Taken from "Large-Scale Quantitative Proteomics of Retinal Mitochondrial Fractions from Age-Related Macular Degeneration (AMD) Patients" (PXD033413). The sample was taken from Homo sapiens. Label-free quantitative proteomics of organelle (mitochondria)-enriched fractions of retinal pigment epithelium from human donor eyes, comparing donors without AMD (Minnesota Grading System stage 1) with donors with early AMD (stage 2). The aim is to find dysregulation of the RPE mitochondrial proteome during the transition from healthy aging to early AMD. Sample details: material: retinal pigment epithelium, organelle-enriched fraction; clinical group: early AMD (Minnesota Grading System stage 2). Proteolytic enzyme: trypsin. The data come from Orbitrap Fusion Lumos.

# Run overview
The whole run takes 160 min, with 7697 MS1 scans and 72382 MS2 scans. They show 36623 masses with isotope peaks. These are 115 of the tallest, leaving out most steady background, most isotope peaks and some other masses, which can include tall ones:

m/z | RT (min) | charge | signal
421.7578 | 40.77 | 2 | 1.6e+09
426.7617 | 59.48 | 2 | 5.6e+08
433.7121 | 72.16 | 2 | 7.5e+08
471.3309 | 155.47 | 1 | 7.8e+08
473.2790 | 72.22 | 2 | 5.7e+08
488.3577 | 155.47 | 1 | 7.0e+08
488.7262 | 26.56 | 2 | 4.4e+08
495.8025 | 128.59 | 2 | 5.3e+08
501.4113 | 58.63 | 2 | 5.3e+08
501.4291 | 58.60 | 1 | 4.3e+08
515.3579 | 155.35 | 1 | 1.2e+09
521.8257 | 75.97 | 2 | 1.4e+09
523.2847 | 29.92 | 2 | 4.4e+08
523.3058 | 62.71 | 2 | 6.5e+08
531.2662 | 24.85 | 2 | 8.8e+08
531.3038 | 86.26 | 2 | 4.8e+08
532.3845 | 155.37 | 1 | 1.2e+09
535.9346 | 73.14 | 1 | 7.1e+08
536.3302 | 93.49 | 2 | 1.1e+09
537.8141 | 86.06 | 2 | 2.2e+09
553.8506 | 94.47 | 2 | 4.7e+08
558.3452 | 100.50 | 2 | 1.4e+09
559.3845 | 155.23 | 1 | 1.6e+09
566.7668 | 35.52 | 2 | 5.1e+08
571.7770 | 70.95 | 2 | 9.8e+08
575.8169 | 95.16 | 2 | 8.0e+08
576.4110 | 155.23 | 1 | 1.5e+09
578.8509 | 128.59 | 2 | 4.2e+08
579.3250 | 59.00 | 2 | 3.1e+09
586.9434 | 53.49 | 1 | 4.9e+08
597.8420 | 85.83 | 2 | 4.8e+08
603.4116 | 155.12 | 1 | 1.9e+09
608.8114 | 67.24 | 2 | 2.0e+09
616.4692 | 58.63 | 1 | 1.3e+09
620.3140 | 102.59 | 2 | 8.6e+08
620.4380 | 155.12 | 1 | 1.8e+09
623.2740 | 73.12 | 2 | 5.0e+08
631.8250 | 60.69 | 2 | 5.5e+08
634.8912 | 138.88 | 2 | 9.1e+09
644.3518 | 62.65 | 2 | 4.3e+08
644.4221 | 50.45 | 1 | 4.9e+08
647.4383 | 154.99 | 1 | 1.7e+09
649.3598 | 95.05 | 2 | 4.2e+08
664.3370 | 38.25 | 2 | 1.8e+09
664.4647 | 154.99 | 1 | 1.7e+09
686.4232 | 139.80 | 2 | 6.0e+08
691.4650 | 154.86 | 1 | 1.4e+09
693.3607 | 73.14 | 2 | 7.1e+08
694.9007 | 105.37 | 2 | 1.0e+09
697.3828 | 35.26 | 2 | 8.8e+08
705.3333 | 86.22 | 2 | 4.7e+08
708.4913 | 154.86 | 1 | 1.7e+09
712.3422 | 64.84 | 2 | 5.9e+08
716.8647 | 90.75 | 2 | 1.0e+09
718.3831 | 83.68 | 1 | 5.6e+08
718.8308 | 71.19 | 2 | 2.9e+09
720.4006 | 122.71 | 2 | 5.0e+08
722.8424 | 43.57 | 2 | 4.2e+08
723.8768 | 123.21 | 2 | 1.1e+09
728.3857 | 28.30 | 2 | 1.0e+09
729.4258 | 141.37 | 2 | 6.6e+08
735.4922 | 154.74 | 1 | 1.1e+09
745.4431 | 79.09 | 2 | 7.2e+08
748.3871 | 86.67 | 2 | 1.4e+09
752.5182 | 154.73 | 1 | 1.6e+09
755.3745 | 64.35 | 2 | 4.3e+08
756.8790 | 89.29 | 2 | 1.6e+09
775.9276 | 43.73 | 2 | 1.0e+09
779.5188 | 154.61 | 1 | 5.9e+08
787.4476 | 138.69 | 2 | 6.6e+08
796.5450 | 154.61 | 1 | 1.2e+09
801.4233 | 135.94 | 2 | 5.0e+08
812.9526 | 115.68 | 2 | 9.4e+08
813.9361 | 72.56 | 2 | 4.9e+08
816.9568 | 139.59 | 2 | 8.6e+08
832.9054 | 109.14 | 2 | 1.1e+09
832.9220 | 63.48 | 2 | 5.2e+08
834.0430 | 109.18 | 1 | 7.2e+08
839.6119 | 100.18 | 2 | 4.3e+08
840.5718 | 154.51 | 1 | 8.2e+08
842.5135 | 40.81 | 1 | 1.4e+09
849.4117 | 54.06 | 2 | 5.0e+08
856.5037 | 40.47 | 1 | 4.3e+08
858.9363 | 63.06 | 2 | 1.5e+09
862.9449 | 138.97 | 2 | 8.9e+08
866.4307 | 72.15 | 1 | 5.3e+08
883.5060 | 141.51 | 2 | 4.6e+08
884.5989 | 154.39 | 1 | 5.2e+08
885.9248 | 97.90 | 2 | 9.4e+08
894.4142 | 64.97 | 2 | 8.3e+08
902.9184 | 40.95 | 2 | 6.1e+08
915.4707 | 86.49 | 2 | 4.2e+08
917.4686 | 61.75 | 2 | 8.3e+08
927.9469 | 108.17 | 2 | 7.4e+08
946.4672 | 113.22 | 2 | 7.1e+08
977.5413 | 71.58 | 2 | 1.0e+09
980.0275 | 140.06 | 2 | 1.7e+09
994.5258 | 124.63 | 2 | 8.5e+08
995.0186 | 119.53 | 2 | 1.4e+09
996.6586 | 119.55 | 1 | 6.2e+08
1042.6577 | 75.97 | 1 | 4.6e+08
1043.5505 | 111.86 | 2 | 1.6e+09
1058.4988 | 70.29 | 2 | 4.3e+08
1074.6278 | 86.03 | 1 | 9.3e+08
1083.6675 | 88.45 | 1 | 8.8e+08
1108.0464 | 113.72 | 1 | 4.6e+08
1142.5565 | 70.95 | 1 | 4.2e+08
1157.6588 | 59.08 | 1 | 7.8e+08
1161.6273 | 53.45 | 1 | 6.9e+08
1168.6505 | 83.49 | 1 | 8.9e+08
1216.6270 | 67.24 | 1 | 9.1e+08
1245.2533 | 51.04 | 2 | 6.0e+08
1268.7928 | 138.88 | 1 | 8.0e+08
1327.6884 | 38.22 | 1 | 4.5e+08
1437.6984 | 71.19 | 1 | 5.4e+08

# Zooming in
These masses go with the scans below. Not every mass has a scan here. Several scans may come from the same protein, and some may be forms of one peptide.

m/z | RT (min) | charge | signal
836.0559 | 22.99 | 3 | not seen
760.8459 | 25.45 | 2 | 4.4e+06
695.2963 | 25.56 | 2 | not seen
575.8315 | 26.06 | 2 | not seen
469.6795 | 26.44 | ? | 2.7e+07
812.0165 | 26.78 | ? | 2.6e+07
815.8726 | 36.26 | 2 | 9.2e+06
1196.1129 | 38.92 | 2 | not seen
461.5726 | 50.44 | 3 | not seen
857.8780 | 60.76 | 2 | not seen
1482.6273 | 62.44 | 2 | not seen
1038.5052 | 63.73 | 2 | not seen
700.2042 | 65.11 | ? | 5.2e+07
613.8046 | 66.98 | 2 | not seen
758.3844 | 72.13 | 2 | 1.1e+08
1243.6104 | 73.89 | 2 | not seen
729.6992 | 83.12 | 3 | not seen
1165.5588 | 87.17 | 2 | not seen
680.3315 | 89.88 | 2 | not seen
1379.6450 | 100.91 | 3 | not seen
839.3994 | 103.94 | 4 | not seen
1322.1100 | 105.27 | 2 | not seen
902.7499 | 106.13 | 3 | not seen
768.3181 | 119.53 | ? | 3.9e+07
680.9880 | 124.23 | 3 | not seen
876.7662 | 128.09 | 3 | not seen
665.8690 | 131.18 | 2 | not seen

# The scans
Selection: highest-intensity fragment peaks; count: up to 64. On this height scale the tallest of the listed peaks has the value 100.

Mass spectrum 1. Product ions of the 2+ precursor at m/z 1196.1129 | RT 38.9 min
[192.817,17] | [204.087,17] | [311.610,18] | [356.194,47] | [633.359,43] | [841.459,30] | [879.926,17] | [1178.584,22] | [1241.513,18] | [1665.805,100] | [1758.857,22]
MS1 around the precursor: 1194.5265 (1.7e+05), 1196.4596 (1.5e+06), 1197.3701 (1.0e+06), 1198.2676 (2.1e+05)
Best match: LNQLEKPPEKEEDHAPEFIK
Match confidence: 60%
Also possible: something else (prob. 40%)
Peak annotations:
356.194  b3
633.359  y5
841.459  y7
879.926  b15++
1665.805  y14
1758.857  b15

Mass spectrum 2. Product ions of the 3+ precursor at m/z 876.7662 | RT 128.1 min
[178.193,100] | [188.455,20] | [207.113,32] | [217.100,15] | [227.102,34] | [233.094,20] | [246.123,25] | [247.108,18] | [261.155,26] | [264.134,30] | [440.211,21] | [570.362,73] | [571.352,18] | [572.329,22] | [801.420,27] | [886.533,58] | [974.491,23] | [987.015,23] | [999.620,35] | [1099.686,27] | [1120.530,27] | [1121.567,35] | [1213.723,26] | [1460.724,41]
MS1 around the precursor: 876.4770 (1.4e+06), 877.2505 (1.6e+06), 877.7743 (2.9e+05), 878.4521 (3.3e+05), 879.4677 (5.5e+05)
Best match: no confident match

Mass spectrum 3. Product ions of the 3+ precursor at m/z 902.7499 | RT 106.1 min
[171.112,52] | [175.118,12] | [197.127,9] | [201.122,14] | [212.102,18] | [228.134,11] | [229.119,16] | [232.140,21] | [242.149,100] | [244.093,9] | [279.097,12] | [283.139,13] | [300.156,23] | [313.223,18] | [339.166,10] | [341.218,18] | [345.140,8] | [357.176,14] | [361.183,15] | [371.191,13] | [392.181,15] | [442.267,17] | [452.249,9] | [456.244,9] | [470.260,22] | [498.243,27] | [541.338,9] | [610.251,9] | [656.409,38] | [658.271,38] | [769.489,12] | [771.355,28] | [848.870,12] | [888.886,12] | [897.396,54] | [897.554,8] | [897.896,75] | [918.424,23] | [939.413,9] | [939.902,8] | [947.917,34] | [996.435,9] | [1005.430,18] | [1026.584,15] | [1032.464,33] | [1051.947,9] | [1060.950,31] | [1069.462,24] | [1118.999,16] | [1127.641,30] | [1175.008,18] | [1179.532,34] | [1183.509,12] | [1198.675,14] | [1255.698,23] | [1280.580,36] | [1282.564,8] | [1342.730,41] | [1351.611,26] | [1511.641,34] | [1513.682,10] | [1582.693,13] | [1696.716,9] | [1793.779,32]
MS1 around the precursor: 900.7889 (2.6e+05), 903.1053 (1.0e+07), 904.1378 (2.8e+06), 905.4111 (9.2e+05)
Best match: GIAVEVQDTPNAC[+57.0215]ATFNFLC[+57.0215]HEGR
Match confidence: 99%
Peak annotations:
171.112  b2
175.118  y1
201.122  internal VE-CO
212.102  internal PN
228.134  internal VQ
229.119  internal VE
232.140  y2
242.149  b3
244.093  internal QD
283.139  internal PNA
300.156  internal AVE
313.223  a4
339.166  internal EVQ-H2O
341.218  b4
345.140  internal QDT
357.176  internal EVQ
361.183  y3
442.267  a5
452.249  b5-H2O
456.244  internal VEVQ
470.260  b5
498.243  y4
658.271  y5
771.355  y6
848.870  y14++
888.886  y15-NH3++
897.396  y15++
897.896  y15++ 13C
918.424  y7
939.413  y16-NH3++
947.917  y16++
996.435  y17-H2O++
1005.430  y17++
1032.464  y8
1060.950  y18-NH3++
1069.462  y18++
1118.999  y19++
1175.008  y20-NH3++
1179.532  y9
1183.509  y20++
1280.580  y10
1351.611  y11
1511.641  y12
1582.693  y13
1696.716  y14
1793.779  y15
Looks chimeric with: YDLASGATEQLPLTGLR [z=2] - b2 279.097, b3 392.181, y6 656.409, y7 769.489, y8 897.554, y9 1026.584, y10 1127.641, y11 1198.675, y12 1255.698, y13 1342.730

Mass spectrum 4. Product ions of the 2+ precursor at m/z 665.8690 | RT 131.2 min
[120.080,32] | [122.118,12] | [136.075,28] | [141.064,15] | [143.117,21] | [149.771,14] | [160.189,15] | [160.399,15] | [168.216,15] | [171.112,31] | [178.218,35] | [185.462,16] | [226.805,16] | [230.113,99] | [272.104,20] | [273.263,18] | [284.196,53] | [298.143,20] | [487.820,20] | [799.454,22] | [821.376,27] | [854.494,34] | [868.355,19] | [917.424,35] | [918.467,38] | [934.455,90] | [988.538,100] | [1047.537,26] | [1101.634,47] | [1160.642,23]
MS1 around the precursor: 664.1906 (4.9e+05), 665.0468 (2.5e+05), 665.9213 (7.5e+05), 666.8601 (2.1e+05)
Best match: VALILQNVDLPN and a sodium ion in place of a proton (+21.982 Da), position not fixed by the fragments
Match confidence: 90%
Peak annotations:
143.117  a2
171.112  b2
230.113  y2
284.196  b3
821.376  y7
917.424  y8-NH3
934.455  y8
988.538  b9
1047.537  y9
1101.634  b10
1160.642  y10

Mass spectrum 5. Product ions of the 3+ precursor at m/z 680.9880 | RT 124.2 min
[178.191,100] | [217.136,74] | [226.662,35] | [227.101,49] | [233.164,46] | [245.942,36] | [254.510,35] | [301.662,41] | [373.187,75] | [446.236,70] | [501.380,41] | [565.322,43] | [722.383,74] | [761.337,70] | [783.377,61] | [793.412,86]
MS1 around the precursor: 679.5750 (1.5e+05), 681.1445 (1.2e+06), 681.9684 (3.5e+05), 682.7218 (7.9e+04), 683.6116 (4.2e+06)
Best match: MIQMAGEIADGMAYLNANK
Match confidence: 90%
Peak annotations:
217.136  a2
373.187  b3
446.236  y4
722.383  y6
761.337  b7
793.412  y7

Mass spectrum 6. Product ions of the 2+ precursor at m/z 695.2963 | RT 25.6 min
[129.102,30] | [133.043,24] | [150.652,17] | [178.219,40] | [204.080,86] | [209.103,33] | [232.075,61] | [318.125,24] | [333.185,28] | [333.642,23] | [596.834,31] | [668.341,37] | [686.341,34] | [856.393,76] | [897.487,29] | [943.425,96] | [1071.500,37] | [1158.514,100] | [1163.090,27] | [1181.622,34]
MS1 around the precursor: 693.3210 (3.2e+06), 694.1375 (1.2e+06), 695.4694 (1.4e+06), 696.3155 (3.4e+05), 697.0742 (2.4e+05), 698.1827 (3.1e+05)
Best match: C[+57.0215]ASQSGMTAYGTR
Match confidence: 99%
Peak annotations:
133.043  a1
204.080  a2
232.075  b2
333.185  y3
668.341  y6
856.393  y8
943.425  y9
1071.500  y10
1158.514  y11

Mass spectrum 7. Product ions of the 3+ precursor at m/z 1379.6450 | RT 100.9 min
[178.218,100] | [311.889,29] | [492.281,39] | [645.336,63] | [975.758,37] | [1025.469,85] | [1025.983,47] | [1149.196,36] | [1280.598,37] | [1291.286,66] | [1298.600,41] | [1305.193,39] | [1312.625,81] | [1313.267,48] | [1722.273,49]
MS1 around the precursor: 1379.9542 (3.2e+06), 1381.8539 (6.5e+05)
Best match: none found

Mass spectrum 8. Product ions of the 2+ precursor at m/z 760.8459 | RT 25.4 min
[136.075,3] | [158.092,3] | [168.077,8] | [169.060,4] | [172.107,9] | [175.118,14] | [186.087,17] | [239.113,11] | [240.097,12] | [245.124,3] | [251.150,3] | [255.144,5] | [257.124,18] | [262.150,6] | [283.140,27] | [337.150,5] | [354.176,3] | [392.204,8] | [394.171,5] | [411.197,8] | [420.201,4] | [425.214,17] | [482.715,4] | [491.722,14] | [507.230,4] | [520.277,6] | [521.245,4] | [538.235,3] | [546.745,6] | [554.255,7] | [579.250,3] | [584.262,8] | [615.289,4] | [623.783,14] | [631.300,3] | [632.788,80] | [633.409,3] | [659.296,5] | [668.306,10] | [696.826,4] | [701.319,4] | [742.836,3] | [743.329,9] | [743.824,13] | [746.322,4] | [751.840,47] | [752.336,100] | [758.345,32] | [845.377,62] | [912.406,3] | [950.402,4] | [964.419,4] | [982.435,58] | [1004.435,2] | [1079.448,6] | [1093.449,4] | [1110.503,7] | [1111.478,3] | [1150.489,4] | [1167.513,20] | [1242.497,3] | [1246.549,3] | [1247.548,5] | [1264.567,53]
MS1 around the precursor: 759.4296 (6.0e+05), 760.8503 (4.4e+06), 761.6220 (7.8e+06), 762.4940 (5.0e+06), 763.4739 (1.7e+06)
Best match: QGAPGQHSGFEYSR
Match confidence: 99%
Peak annotations:
136.075  imm(Y)
158.092  a2
168.077  b2-H2O
169.060  b2-NH3
175.118  y1
186.087  b2
239.113  b3-H2O
240.097  b3-NH3
245.124  y2-NH3
257.124  b3
262.150  y2
283.140  internal PGQ
337.150  b4-NH3
354.176  b4
394.171  b5-NH3
411.197  b5
420.201  internal PGQH
425.214  y3
482.715  y8-H2O++
491.722  y8++
507.230  internal PGQHS
521.245  b6-H2O
546.745  y9-H2O++
554.255  y4
584.262  y10++
623.783  y11-H2O++
632.788  y11++
668.306  y12++
701.319  y5
746.322  b8-NH3
751.840  prec-H2O++
752.336  prec-NH3++
758.345  y6
845.377  y7
950.402  b10-NH3
964.419  y8-H2O
982.435  y8
1079.448  b11-NH3
1110.503  y9
1150.489  y10-NH3
1167.513  y10
1246.549  y11-H2O
1247.548  y11-NH3
1264.567  y11

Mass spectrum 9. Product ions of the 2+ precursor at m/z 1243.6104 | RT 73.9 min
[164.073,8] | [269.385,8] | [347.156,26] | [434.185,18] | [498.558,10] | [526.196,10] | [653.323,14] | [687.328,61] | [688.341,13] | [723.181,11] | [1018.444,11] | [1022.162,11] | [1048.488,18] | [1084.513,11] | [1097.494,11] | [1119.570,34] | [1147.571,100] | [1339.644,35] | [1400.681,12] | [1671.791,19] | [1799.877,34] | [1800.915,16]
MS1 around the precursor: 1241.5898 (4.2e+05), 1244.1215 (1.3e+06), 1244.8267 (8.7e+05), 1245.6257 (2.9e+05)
Best match: RIADYEAASAVPGVAAEQPGVSPSGS
Match confidence: 60%
Also possible: something else (prob. 40%)
Peak annotations:
347.156  y4
434.185  y5
687.328  y8
1048.488  b10
1119.570  a11
1147.571  b11
1339.644  y15
1799.877  b18

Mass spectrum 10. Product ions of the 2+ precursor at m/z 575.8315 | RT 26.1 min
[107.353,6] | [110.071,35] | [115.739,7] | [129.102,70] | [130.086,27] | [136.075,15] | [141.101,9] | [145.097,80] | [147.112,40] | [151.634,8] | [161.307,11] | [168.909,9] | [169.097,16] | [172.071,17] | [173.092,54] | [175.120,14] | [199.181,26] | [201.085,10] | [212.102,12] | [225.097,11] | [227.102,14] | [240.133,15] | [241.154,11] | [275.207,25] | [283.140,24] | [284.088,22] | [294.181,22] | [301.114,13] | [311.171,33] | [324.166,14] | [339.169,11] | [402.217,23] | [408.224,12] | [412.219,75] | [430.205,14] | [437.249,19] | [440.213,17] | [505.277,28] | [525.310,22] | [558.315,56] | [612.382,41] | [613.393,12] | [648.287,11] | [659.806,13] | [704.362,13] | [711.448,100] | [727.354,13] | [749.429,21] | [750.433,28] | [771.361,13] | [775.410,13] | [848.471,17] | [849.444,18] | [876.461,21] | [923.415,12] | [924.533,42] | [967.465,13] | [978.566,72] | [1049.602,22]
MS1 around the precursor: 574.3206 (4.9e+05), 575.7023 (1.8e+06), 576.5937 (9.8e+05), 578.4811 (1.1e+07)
Best match: TAD[-18.0106]GIVSHLKK
Match confidence: 85%
Also possible: something else (prob. 15%)
Peak annotations:
110.071  imm(H)
129.102  y1-H2O
130.086  y1-NH3
145.097  a2
147.112  y1
173.092  b2
275.207  y2
324.166  internal VSH
412.219  a5
437.249  internal IVSH
440.213  b5
525.310  y10++
612.382  y5
711.448  y6
876.461  b9
978.566  y9
1049.602  y10

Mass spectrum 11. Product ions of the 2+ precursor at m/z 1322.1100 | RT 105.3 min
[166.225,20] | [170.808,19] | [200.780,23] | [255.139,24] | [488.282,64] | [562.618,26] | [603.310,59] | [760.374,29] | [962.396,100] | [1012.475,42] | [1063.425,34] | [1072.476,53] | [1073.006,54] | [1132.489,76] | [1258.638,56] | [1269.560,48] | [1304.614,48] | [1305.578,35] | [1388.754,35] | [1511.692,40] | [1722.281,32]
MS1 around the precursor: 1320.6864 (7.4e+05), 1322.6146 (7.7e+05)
Best match: GDVIDPYVC[+57.0215]IEIHGIPADC[+57.0215]SEQR
Match confidence: 60%
Also possible: something else (prob. 40%)
Peak annotations:
962.396  y8
1132.489  y10
1269.560  y11
1511.692  b13

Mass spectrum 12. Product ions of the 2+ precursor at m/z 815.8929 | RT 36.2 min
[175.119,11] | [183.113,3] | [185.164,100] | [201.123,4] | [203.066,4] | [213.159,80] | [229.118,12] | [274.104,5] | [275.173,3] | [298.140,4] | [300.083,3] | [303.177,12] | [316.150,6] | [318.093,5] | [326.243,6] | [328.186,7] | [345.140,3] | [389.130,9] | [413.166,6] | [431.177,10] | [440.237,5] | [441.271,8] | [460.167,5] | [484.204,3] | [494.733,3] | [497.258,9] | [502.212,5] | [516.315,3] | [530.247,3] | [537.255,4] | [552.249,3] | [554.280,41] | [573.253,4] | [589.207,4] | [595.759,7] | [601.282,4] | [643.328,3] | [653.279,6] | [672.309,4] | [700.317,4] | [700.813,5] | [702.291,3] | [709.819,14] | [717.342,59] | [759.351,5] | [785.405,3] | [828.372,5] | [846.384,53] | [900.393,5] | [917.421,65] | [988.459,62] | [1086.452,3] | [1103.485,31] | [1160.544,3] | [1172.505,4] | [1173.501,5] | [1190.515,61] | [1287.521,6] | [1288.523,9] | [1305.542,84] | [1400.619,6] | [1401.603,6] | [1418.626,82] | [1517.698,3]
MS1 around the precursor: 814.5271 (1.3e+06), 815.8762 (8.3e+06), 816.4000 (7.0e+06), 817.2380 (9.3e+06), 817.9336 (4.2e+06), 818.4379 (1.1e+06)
Best match: IVLDSDAAEYGGHQR
Match confidence: 99%
Peak annotations:
175.119  y1
185.164  a2
201.123  internal LD-CO
203.066  internal DS
213.159  b2
229.118  internal LD
274.104  internal SDA
298.140  internal LDS-H2O
300.083  internal DSD-H2O
303.177  y2
316.150  internal LDS
318.093  internal DSD
326.243  b3
328.186  internal VLD
345.140  internal SDAA
389.130  internal DSDA
431.177  internal LDSD
440.237  y3
441.271  b4
494.733  y9++
497.258  y4
537.255  y5-NH3
552.249  y10++
554.280  y5
595.759  y11++
643.328  b6
653.279  y12++
700.317  y6-NH3
700.813  y13-H2O++
709.819  y13++
717.342  y6
759.351  y14++
785.405  b8
828.372  y7-H2O
846.384  y7
900.393  y8-NH3
917.421  y8
988.459  y9
1086.452  y10-NH3
1103.485  y10
1172.505  y11-H2O
1173.501  y11-H2O 13C
1190.515  y11
1288.523  y12-NH3
1305.542  y12
1400.619  y13-H2O
1401.603  y13-NH3
1418.626  y13
1517.698  y14

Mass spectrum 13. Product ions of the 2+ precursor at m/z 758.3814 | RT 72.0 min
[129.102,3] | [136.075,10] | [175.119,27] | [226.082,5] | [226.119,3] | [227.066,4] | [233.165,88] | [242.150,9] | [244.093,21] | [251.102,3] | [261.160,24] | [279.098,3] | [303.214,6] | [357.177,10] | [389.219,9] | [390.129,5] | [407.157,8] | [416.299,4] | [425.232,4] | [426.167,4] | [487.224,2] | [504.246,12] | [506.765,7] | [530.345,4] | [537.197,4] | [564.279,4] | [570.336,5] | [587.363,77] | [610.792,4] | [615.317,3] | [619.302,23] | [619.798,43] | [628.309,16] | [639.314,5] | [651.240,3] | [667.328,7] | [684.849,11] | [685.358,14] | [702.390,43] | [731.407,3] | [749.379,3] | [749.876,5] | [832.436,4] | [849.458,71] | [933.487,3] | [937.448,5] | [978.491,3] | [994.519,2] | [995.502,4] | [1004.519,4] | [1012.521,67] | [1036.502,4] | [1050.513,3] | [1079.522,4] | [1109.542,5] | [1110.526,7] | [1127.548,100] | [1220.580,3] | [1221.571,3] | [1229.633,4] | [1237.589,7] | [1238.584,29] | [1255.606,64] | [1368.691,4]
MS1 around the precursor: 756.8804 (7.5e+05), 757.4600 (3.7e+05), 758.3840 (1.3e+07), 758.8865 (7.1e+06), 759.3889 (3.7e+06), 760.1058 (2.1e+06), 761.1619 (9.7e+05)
Best match: FLQDYFDGNLKR
Match confidence: 99%
Peak annotations:
136.075  imm(Y)
175.119  y1
233.165  a2
242.150  internal LQ
244.093  internal QD
251.102  internal DY-CO
261.160  b2
279.098  internal DY
303.214  y2
357.177  internal LQD
389.219  b3
407.157  internal QDY
416.299  y3
425.232  y7++
426.167  internal DYF
487.224  b4-NH3
504.246  b4
506.765  y8++
530.345  y4
564.279  y9++
570.336  y5-NH3
587.363  y5
619.302  y10-H2O++
619.798  y10-NH3++
628.309  y10++
684.849  y11++
685.358  y6-NH3
702.390  y6
749.379  prec-H2O++
749.876  prec-NH3++
832.436  y7-NH3
849.458  y7
994.519  y8-H2O
995.502  y8-NH3
1012.521  y8
1109.542  y9-H2O
1110.526  y9-NH3
1127.548  y9
1237.589  y10-H2O
1238.584  y10-NH3
1255.606  y10
1368.691  y11

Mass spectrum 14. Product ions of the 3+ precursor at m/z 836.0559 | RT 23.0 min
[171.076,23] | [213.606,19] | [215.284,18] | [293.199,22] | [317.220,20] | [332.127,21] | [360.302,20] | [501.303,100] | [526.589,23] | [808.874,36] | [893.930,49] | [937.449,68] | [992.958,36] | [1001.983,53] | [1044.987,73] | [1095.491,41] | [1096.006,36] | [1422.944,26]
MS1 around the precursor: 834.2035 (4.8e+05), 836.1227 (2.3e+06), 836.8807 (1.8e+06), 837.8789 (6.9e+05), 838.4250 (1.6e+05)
Best match: AASSTSQSGLSNSSHNC[+57.0215]SNKPSIGK
Match confidence: 90%
Peak annotations:
317.220  y3
501.303  y5
808.874  y15++
893.930  y17++
937.449  y18++
992.958  y19-NH3++
1044.987  y20++
1095.491  b22++

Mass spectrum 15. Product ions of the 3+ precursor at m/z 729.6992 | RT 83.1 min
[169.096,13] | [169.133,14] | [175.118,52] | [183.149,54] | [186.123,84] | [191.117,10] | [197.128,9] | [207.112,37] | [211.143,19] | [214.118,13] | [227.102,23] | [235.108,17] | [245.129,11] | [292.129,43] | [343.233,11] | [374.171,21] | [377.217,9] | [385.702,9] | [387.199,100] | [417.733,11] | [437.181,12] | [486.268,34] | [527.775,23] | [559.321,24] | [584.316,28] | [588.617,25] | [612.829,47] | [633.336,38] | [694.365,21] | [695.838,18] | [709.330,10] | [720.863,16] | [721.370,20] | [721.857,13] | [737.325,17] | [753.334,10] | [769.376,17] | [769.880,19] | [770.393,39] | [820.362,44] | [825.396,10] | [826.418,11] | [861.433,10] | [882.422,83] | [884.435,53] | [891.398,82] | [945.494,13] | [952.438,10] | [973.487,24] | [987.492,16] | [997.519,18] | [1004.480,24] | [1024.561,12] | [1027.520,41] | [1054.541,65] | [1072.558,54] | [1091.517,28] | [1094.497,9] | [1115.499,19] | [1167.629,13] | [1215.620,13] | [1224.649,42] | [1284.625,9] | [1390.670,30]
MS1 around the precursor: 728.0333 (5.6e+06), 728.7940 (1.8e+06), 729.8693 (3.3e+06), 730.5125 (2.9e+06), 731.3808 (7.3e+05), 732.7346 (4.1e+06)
Best match: NVPLPEFPEHPFQEEHLK
Match confidence: 90%
Peak annotations:
186.123  a2
214.118  b2
374.171  internal PEF
695.838  y11++
737.325  internal PEFPEH
769.376  y12++
769.880  y12++ 13C
882.422  y14++
987.492  y16++
1027.520  y8
1390.670  y11

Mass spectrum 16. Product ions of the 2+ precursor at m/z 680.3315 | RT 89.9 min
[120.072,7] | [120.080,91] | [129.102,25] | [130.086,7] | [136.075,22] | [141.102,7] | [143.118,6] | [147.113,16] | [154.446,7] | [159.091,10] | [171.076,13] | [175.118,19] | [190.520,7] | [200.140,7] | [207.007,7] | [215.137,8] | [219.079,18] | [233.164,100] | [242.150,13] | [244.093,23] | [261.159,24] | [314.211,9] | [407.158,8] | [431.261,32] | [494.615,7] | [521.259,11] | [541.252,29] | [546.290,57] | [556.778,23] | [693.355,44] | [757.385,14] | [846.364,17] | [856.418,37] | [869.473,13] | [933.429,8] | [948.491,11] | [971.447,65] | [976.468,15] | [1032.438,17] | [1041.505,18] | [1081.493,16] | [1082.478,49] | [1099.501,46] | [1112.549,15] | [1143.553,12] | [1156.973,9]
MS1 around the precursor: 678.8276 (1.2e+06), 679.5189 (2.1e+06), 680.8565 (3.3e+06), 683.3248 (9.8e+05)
Relative to scan 13, this peptide measures about 156.10 Da lighter. Recurring here: that scan's b2. Moved by the same mass: that scan's y2 to 147.113 (y1 here), y5 to 431.261 (y4 here), y6 to 546.290 (y5 here), y7 to 693.355 (y6 here), y8 to 856.418 (y7 here).
Best match: FLQDYFDGNLK
Match confidence: 99%
Peak annotations:
120.080  imm(F)
129.102  y1-H2O
130.086  y1-NH3
136.075  imm(Y)
147.113  y1
233.164  a2
242.150  internal LQ
244.093  internal QD
261.159  b2
407.158  internal QDY
431.261  y4
541.252  y9-H2O++
546.290  y5
693.355  y6
856.418  y7
971.447  y8
1081.493  y9-H2O
1099.501  y9

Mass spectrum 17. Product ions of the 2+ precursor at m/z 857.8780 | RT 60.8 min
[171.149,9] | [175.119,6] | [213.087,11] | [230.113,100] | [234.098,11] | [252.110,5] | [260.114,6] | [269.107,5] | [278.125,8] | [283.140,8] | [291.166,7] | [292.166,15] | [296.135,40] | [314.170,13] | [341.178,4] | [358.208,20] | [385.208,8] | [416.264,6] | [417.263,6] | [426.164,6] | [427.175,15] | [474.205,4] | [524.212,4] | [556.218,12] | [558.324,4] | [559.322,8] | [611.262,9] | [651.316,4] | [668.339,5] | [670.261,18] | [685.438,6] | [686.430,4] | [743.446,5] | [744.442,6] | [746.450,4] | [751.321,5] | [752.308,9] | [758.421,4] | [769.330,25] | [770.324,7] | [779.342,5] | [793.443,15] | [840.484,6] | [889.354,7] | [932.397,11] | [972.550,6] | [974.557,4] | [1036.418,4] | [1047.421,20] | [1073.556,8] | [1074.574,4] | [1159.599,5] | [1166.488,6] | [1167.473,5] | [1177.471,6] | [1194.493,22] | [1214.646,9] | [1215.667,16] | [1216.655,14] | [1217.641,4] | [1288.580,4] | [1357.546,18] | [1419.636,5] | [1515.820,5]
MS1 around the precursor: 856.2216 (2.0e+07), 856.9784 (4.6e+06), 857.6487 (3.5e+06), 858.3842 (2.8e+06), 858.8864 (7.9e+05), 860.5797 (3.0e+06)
Best match: no confident match

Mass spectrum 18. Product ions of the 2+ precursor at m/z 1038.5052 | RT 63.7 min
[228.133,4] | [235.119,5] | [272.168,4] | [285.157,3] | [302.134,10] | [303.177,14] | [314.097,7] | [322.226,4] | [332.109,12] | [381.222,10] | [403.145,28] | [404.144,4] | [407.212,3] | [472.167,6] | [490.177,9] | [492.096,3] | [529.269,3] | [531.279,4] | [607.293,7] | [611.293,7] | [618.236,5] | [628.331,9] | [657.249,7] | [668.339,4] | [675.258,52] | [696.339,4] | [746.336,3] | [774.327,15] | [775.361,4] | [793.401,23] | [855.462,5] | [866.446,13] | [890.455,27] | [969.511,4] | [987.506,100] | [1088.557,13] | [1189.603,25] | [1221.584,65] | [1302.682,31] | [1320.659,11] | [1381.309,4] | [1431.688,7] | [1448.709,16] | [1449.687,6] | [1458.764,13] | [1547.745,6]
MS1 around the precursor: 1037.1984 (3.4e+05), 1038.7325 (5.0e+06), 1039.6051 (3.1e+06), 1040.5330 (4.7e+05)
Best match: [+42.0106]-SSDASQGVITTPPPPSMPHK
Match confidence: 99%
Peak annotations:
235.119  internal PH
285.157  internal QGV
314.097  b3-H2O
332.109  b3
381.222  y3
403.145  b4
472.167  b5-H2O
490.177  b5
607.293  internal PPPPSM
618.236  b6
657.249  b7-H2O
675.258  b7
746.336  a8
774.327  b8
793.401  y7
890.455  y8
987.506  y9
1088.557  y10
1189.603  y11
1302.682  y12
1458.764  y14
Looks chimeric with: TAELNVQVPEEPTHLDQR [z=2] - b3 302.134, y2 303.177, b6 628.331, y7 866.446, y10 1221.584, y11 1320.659, y12 1448.709

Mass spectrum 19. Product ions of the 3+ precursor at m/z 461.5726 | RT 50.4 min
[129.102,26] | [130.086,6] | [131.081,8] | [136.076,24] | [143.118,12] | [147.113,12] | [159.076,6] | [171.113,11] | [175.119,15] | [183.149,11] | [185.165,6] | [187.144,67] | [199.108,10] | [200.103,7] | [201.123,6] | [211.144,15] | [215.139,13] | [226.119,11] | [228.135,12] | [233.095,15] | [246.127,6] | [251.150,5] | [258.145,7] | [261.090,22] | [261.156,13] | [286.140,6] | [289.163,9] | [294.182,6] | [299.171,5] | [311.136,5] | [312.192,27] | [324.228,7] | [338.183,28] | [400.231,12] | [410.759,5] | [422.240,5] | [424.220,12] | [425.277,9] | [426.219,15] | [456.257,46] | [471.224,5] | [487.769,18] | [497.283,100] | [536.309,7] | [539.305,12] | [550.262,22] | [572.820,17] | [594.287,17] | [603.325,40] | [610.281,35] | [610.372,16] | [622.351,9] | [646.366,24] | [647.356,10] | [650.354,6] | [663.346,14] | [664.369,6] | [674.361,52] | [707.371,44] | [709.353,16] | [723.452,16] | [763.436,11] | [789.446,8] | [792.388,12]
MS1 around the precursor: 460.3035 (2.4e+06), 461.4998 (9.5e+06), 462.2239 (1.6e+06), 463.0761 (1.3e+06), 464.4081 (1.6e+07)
Best match: RALDFAVGEYNK
Match confidence: 99%
Peak annotations:
129.102  y1-H2O
130.086  y1-NH3
131.081  y2++
136.076  imm(Y)
147.113  y1
228.135  internal AVG
261.156  y2
286.140  internal VGE
424.220  y3
456.257  b4
603.325  b5
610.281  y5
646.366  a6
674.361  b6
709.353  y6
Looks chimeric with: TPLLPGAPR [z=2] - y1 175.119, b2 199.108, b3 312.192, y4 400.231, b4 425.277, y5 497.283, y6 610.372, y7 723.452

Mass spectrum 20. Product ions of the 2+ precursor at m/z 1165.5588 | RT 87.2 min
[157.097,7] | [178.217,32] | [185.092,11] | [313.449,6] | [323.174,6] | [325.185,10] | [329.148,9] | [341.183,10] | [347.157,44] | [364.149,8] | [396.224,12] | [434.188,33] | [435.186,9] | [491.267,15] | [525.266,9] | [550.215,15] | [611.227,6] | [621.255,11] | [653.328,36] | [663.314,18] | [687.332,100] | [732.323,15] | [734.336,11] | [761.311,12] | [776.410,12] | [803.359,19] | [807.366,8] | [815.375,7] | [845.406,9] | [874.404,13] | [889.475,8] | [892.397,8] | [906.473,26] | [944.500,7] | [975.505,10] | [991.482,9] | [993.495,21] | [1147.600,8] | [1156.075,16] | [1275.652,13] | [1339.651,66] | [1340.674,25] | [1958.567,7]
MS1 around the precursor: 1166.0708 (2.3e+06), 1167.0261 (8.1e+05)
Best match: IADYEAASAVPGVAAEQPGVSPSGS
Match confidence: 90%
Peak annotations:
157.097  internal GV
185.092  internal SP
325.185  internal AVPG
329.148  y4-H2O
341.183  internal PGVS
347.157  y4
364.149  internal YEA
396.224  internal PGVAA
434.188  y5
435.186  internal YEAA
525.266  internal PGVAAE
687.332  y8
734.336  b7
803.359  b8-H2O
991.482  b10
1339.651  y15

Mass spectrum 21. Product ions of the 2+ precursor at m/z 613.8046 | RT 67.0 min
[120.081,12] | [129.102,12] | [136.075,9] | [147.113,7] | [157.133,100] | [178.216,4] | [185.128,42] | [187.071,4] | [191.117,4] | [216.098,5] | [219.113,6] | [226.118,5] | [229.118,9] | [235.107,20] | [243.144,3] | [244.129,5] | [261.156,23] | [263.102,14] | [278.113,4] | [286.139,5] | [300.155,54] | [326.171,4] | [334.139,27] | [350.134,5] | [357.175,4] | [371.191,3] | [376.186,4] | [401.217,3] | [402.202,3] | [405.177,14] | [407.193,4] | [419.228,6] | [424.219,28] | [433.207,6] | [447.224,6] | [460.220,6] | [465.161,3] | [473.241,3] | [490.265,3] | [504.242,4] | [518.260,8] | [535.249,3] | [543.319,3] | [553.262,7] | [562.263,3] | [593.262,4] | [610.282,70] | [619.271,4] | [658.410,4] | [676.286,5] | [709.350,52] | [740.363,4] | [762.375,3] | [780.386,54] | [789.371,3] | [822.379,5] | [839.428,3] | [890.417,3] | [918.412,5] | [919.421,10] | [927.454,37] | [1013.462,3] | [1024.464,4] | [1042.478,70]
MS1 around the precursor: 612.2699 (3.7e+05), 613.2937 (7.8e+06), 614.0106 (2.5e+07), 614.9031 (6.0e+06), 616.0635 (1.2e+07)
Relative to scan 19, this peptide measures about 156.10 Da lighter. Recurring here: that scan's y1, y2, y3, y5 and y6. Moved by the same mass: scan 19's b4 to 300.155 (b3 here), b5 to 447.224 (b4 here), b6 to 518.260 (b5 here).
Best match: ALDFAVGEYNK
Match confidence: 99%
Peak annotations:
120.081  imm(F)
129.102  y1-H2O
136.075  imm(Y)
147.113  y1
157.133  a2
185.128  b2
187.071  internal GE
191.117  internal FA-CO
219.113  internal FA
229.118  internal LD
235.107  internal DF-CO
243.144  y2-H2O
244.129  y2-NH3
261.156  y2
263.102  internal DF
278.113  internal YN
286.139  internal VGE
300.155  b3
334.139  internal DFA
350.134  internal GEY
357.175  internal AVGE
376.186  internal LDF
407.193  y3-NH3
419.228  a4
424.219  y3
433.207  internal DFAV
447.224  b4
490.265  a5
518.260  b5
535.249  y4-H2O
553.262  y4
610.282  y5
709.350  y6
762.375  y7-H2O
780.386  y7
927.454  y8
1024.464  y9-H2O
1042.478  y9

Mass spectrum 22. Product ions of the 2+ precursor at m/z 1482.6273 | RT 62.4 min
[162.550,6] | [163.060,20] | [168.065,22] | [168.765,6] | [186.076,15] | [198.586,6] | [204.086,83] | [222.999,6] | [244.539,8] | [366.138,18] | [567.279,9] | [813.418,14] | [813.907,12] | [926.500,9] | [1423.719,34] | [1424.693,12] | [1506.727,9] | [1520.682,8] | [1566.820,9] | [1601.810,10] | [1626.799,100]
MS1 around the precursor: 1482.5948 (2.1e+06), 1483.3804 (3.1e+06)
Best match: AGPN[+1540.5285]GTLFVADAYK
Match confidence: 90%
Peak annotations:
168.065  HexNAc-2H2O
186.076  HexNAc-H2O
204.086  HexNAc
366.138  HexHexNAc
567.279  y5
813.418  y7
813.907  Y1++
926.500  y8
1423.719  Y0
1626.799  Y1

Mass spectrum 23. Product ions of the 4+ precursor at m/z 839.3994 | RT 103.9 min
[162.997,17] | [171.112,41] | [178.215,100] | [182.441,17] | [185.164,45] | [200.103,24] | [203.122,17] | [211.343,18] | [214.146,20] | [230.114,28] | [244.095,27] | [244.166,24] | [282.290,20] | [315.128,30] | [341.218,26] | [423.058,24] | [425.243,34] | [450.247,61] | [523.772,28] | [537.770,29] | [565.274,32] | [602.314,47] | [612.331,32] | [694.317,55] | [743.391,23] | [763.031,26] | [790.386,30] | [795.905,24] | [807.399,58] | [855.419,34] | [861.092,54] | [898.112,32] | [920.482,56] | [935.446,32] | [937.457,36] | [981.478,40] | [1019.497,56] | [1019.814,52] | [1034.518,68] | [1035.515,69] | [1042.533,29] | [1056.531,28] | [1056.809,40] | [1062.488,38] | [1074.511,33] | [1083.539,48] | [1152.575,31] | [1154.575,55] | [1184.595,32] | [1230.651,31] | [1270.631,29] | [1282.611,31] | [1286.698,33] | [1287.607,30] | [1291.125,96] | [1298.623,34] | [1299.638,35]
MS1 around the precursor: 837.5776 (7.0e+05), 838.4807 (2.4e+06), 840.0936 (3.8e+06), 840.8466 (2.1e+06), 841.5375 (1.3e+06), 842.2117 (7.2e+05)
Best match: VAQDMTQPLSHYYINASHNTYLIEDQFR
Match confidence: 90%
Peak annotations:
171.112  b2
315.128  internal AQD
450.247  y3
565.274  y4
694.317  y5
807.399  y6
861.092  y21+++
920.482  y7
937.457  y23+++
1083.539  y8
1184.595  y9
1282.611  y21-NH3++
1291.125  y21++
1298.623  y10

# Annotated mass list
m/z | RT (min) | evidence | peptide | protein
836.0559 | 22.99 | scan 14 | AASSTSQSGLSNSSHNC[+57.0215]SNKPSIGK | HYCC1
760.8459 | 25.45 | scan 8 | QGAPGQHSGFEYSR | CTH
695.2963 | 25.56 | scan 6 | C[+57.0215]ASQSGMTAYGTR | CNN2
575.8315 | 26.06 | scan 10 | TAD[-18.0106]GIVSHLKK | PDIA3
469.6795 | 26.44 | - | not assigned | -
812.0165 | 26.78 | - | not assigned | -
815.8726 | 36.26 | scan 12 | IVLDSDAAEYGGHQR | GBE1
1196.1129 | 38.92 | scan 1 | LNQLEKPPEKEEDHAPEFIK (uncertain) | FAM107A, if the peptide is right
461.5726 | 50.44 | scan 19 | RALDFAVGEYNK | CST3
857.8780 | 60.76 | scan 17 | not assigned | -
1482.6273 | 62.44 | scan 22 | AGPN[+1540.5285]GTLFVADAYK | APMAP
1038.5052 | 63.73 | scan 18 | [+42.0106]-SSDASQGVITTPPPPSMPHK | ADD3
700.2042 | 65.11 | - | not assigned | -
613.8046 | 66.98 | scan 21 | ALDFAVGEYNK | CST3
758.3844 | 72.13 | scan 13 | FLQDYFDGNLKR | PDIA3
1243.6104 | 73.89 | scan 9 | RIADYEAASAVPGVAAEQPGVSPSGS (uncertain) | TIMM10B, if the peptide is right
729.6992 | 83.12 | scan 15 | NVPLPEFPEHPFQEEHLK | IDE
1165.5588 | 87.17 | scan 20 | IADYEAASAVPGVAAEQPGVSPSGS | TIMM10B
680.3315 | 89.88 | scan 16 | FLQDYFDGNLK | PDIA3
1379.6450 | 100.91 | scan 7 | not assigned | -
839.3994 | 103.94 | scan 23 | VAQDMTQPLSHYYINASHNTYLIEDQFR | PLCL1
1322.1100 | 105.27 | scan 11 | GDVIDPYVC[+57.0215]IEIHGIPADC[+57.0215]SEQR (uncertain) | PLCL1, if the peptide is right
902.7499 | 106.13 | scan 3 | GIAVEVQDTPNAC[+57.0215]ATFNFLC[+57.0215]HEGR | NDUFAF3
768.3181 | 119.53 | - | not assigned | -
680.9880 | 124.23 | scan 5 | MIQMAGEIADGMAYLNANK | IGF1R
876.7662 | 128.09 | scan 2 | not assigned | -
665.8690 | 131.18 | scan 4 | VALILQNVDLPN and a sodium ion in place of a proton (+21.982 Da), position not fixed by the fragments | GBE1

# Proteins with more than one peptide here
- Scans 4 and 12: 2 peptides of 1,4-alpha-glucan-branching enzyme (GBE1, Q04446). These scans cover residues 648-662 and 691-702 of its 702 residues.
- Scans 10, 13 and 16: 3 peptides of Protein disulfide-isomerase A3 (PDIA3, P30101). These scans cover residues 120-130 and 352-363 of its 505 residues.
- Scans 19 and 21: 2 peptides of Cystatin-C (CST3, P01034). These scans cover residues 51-62 of its 146 residues.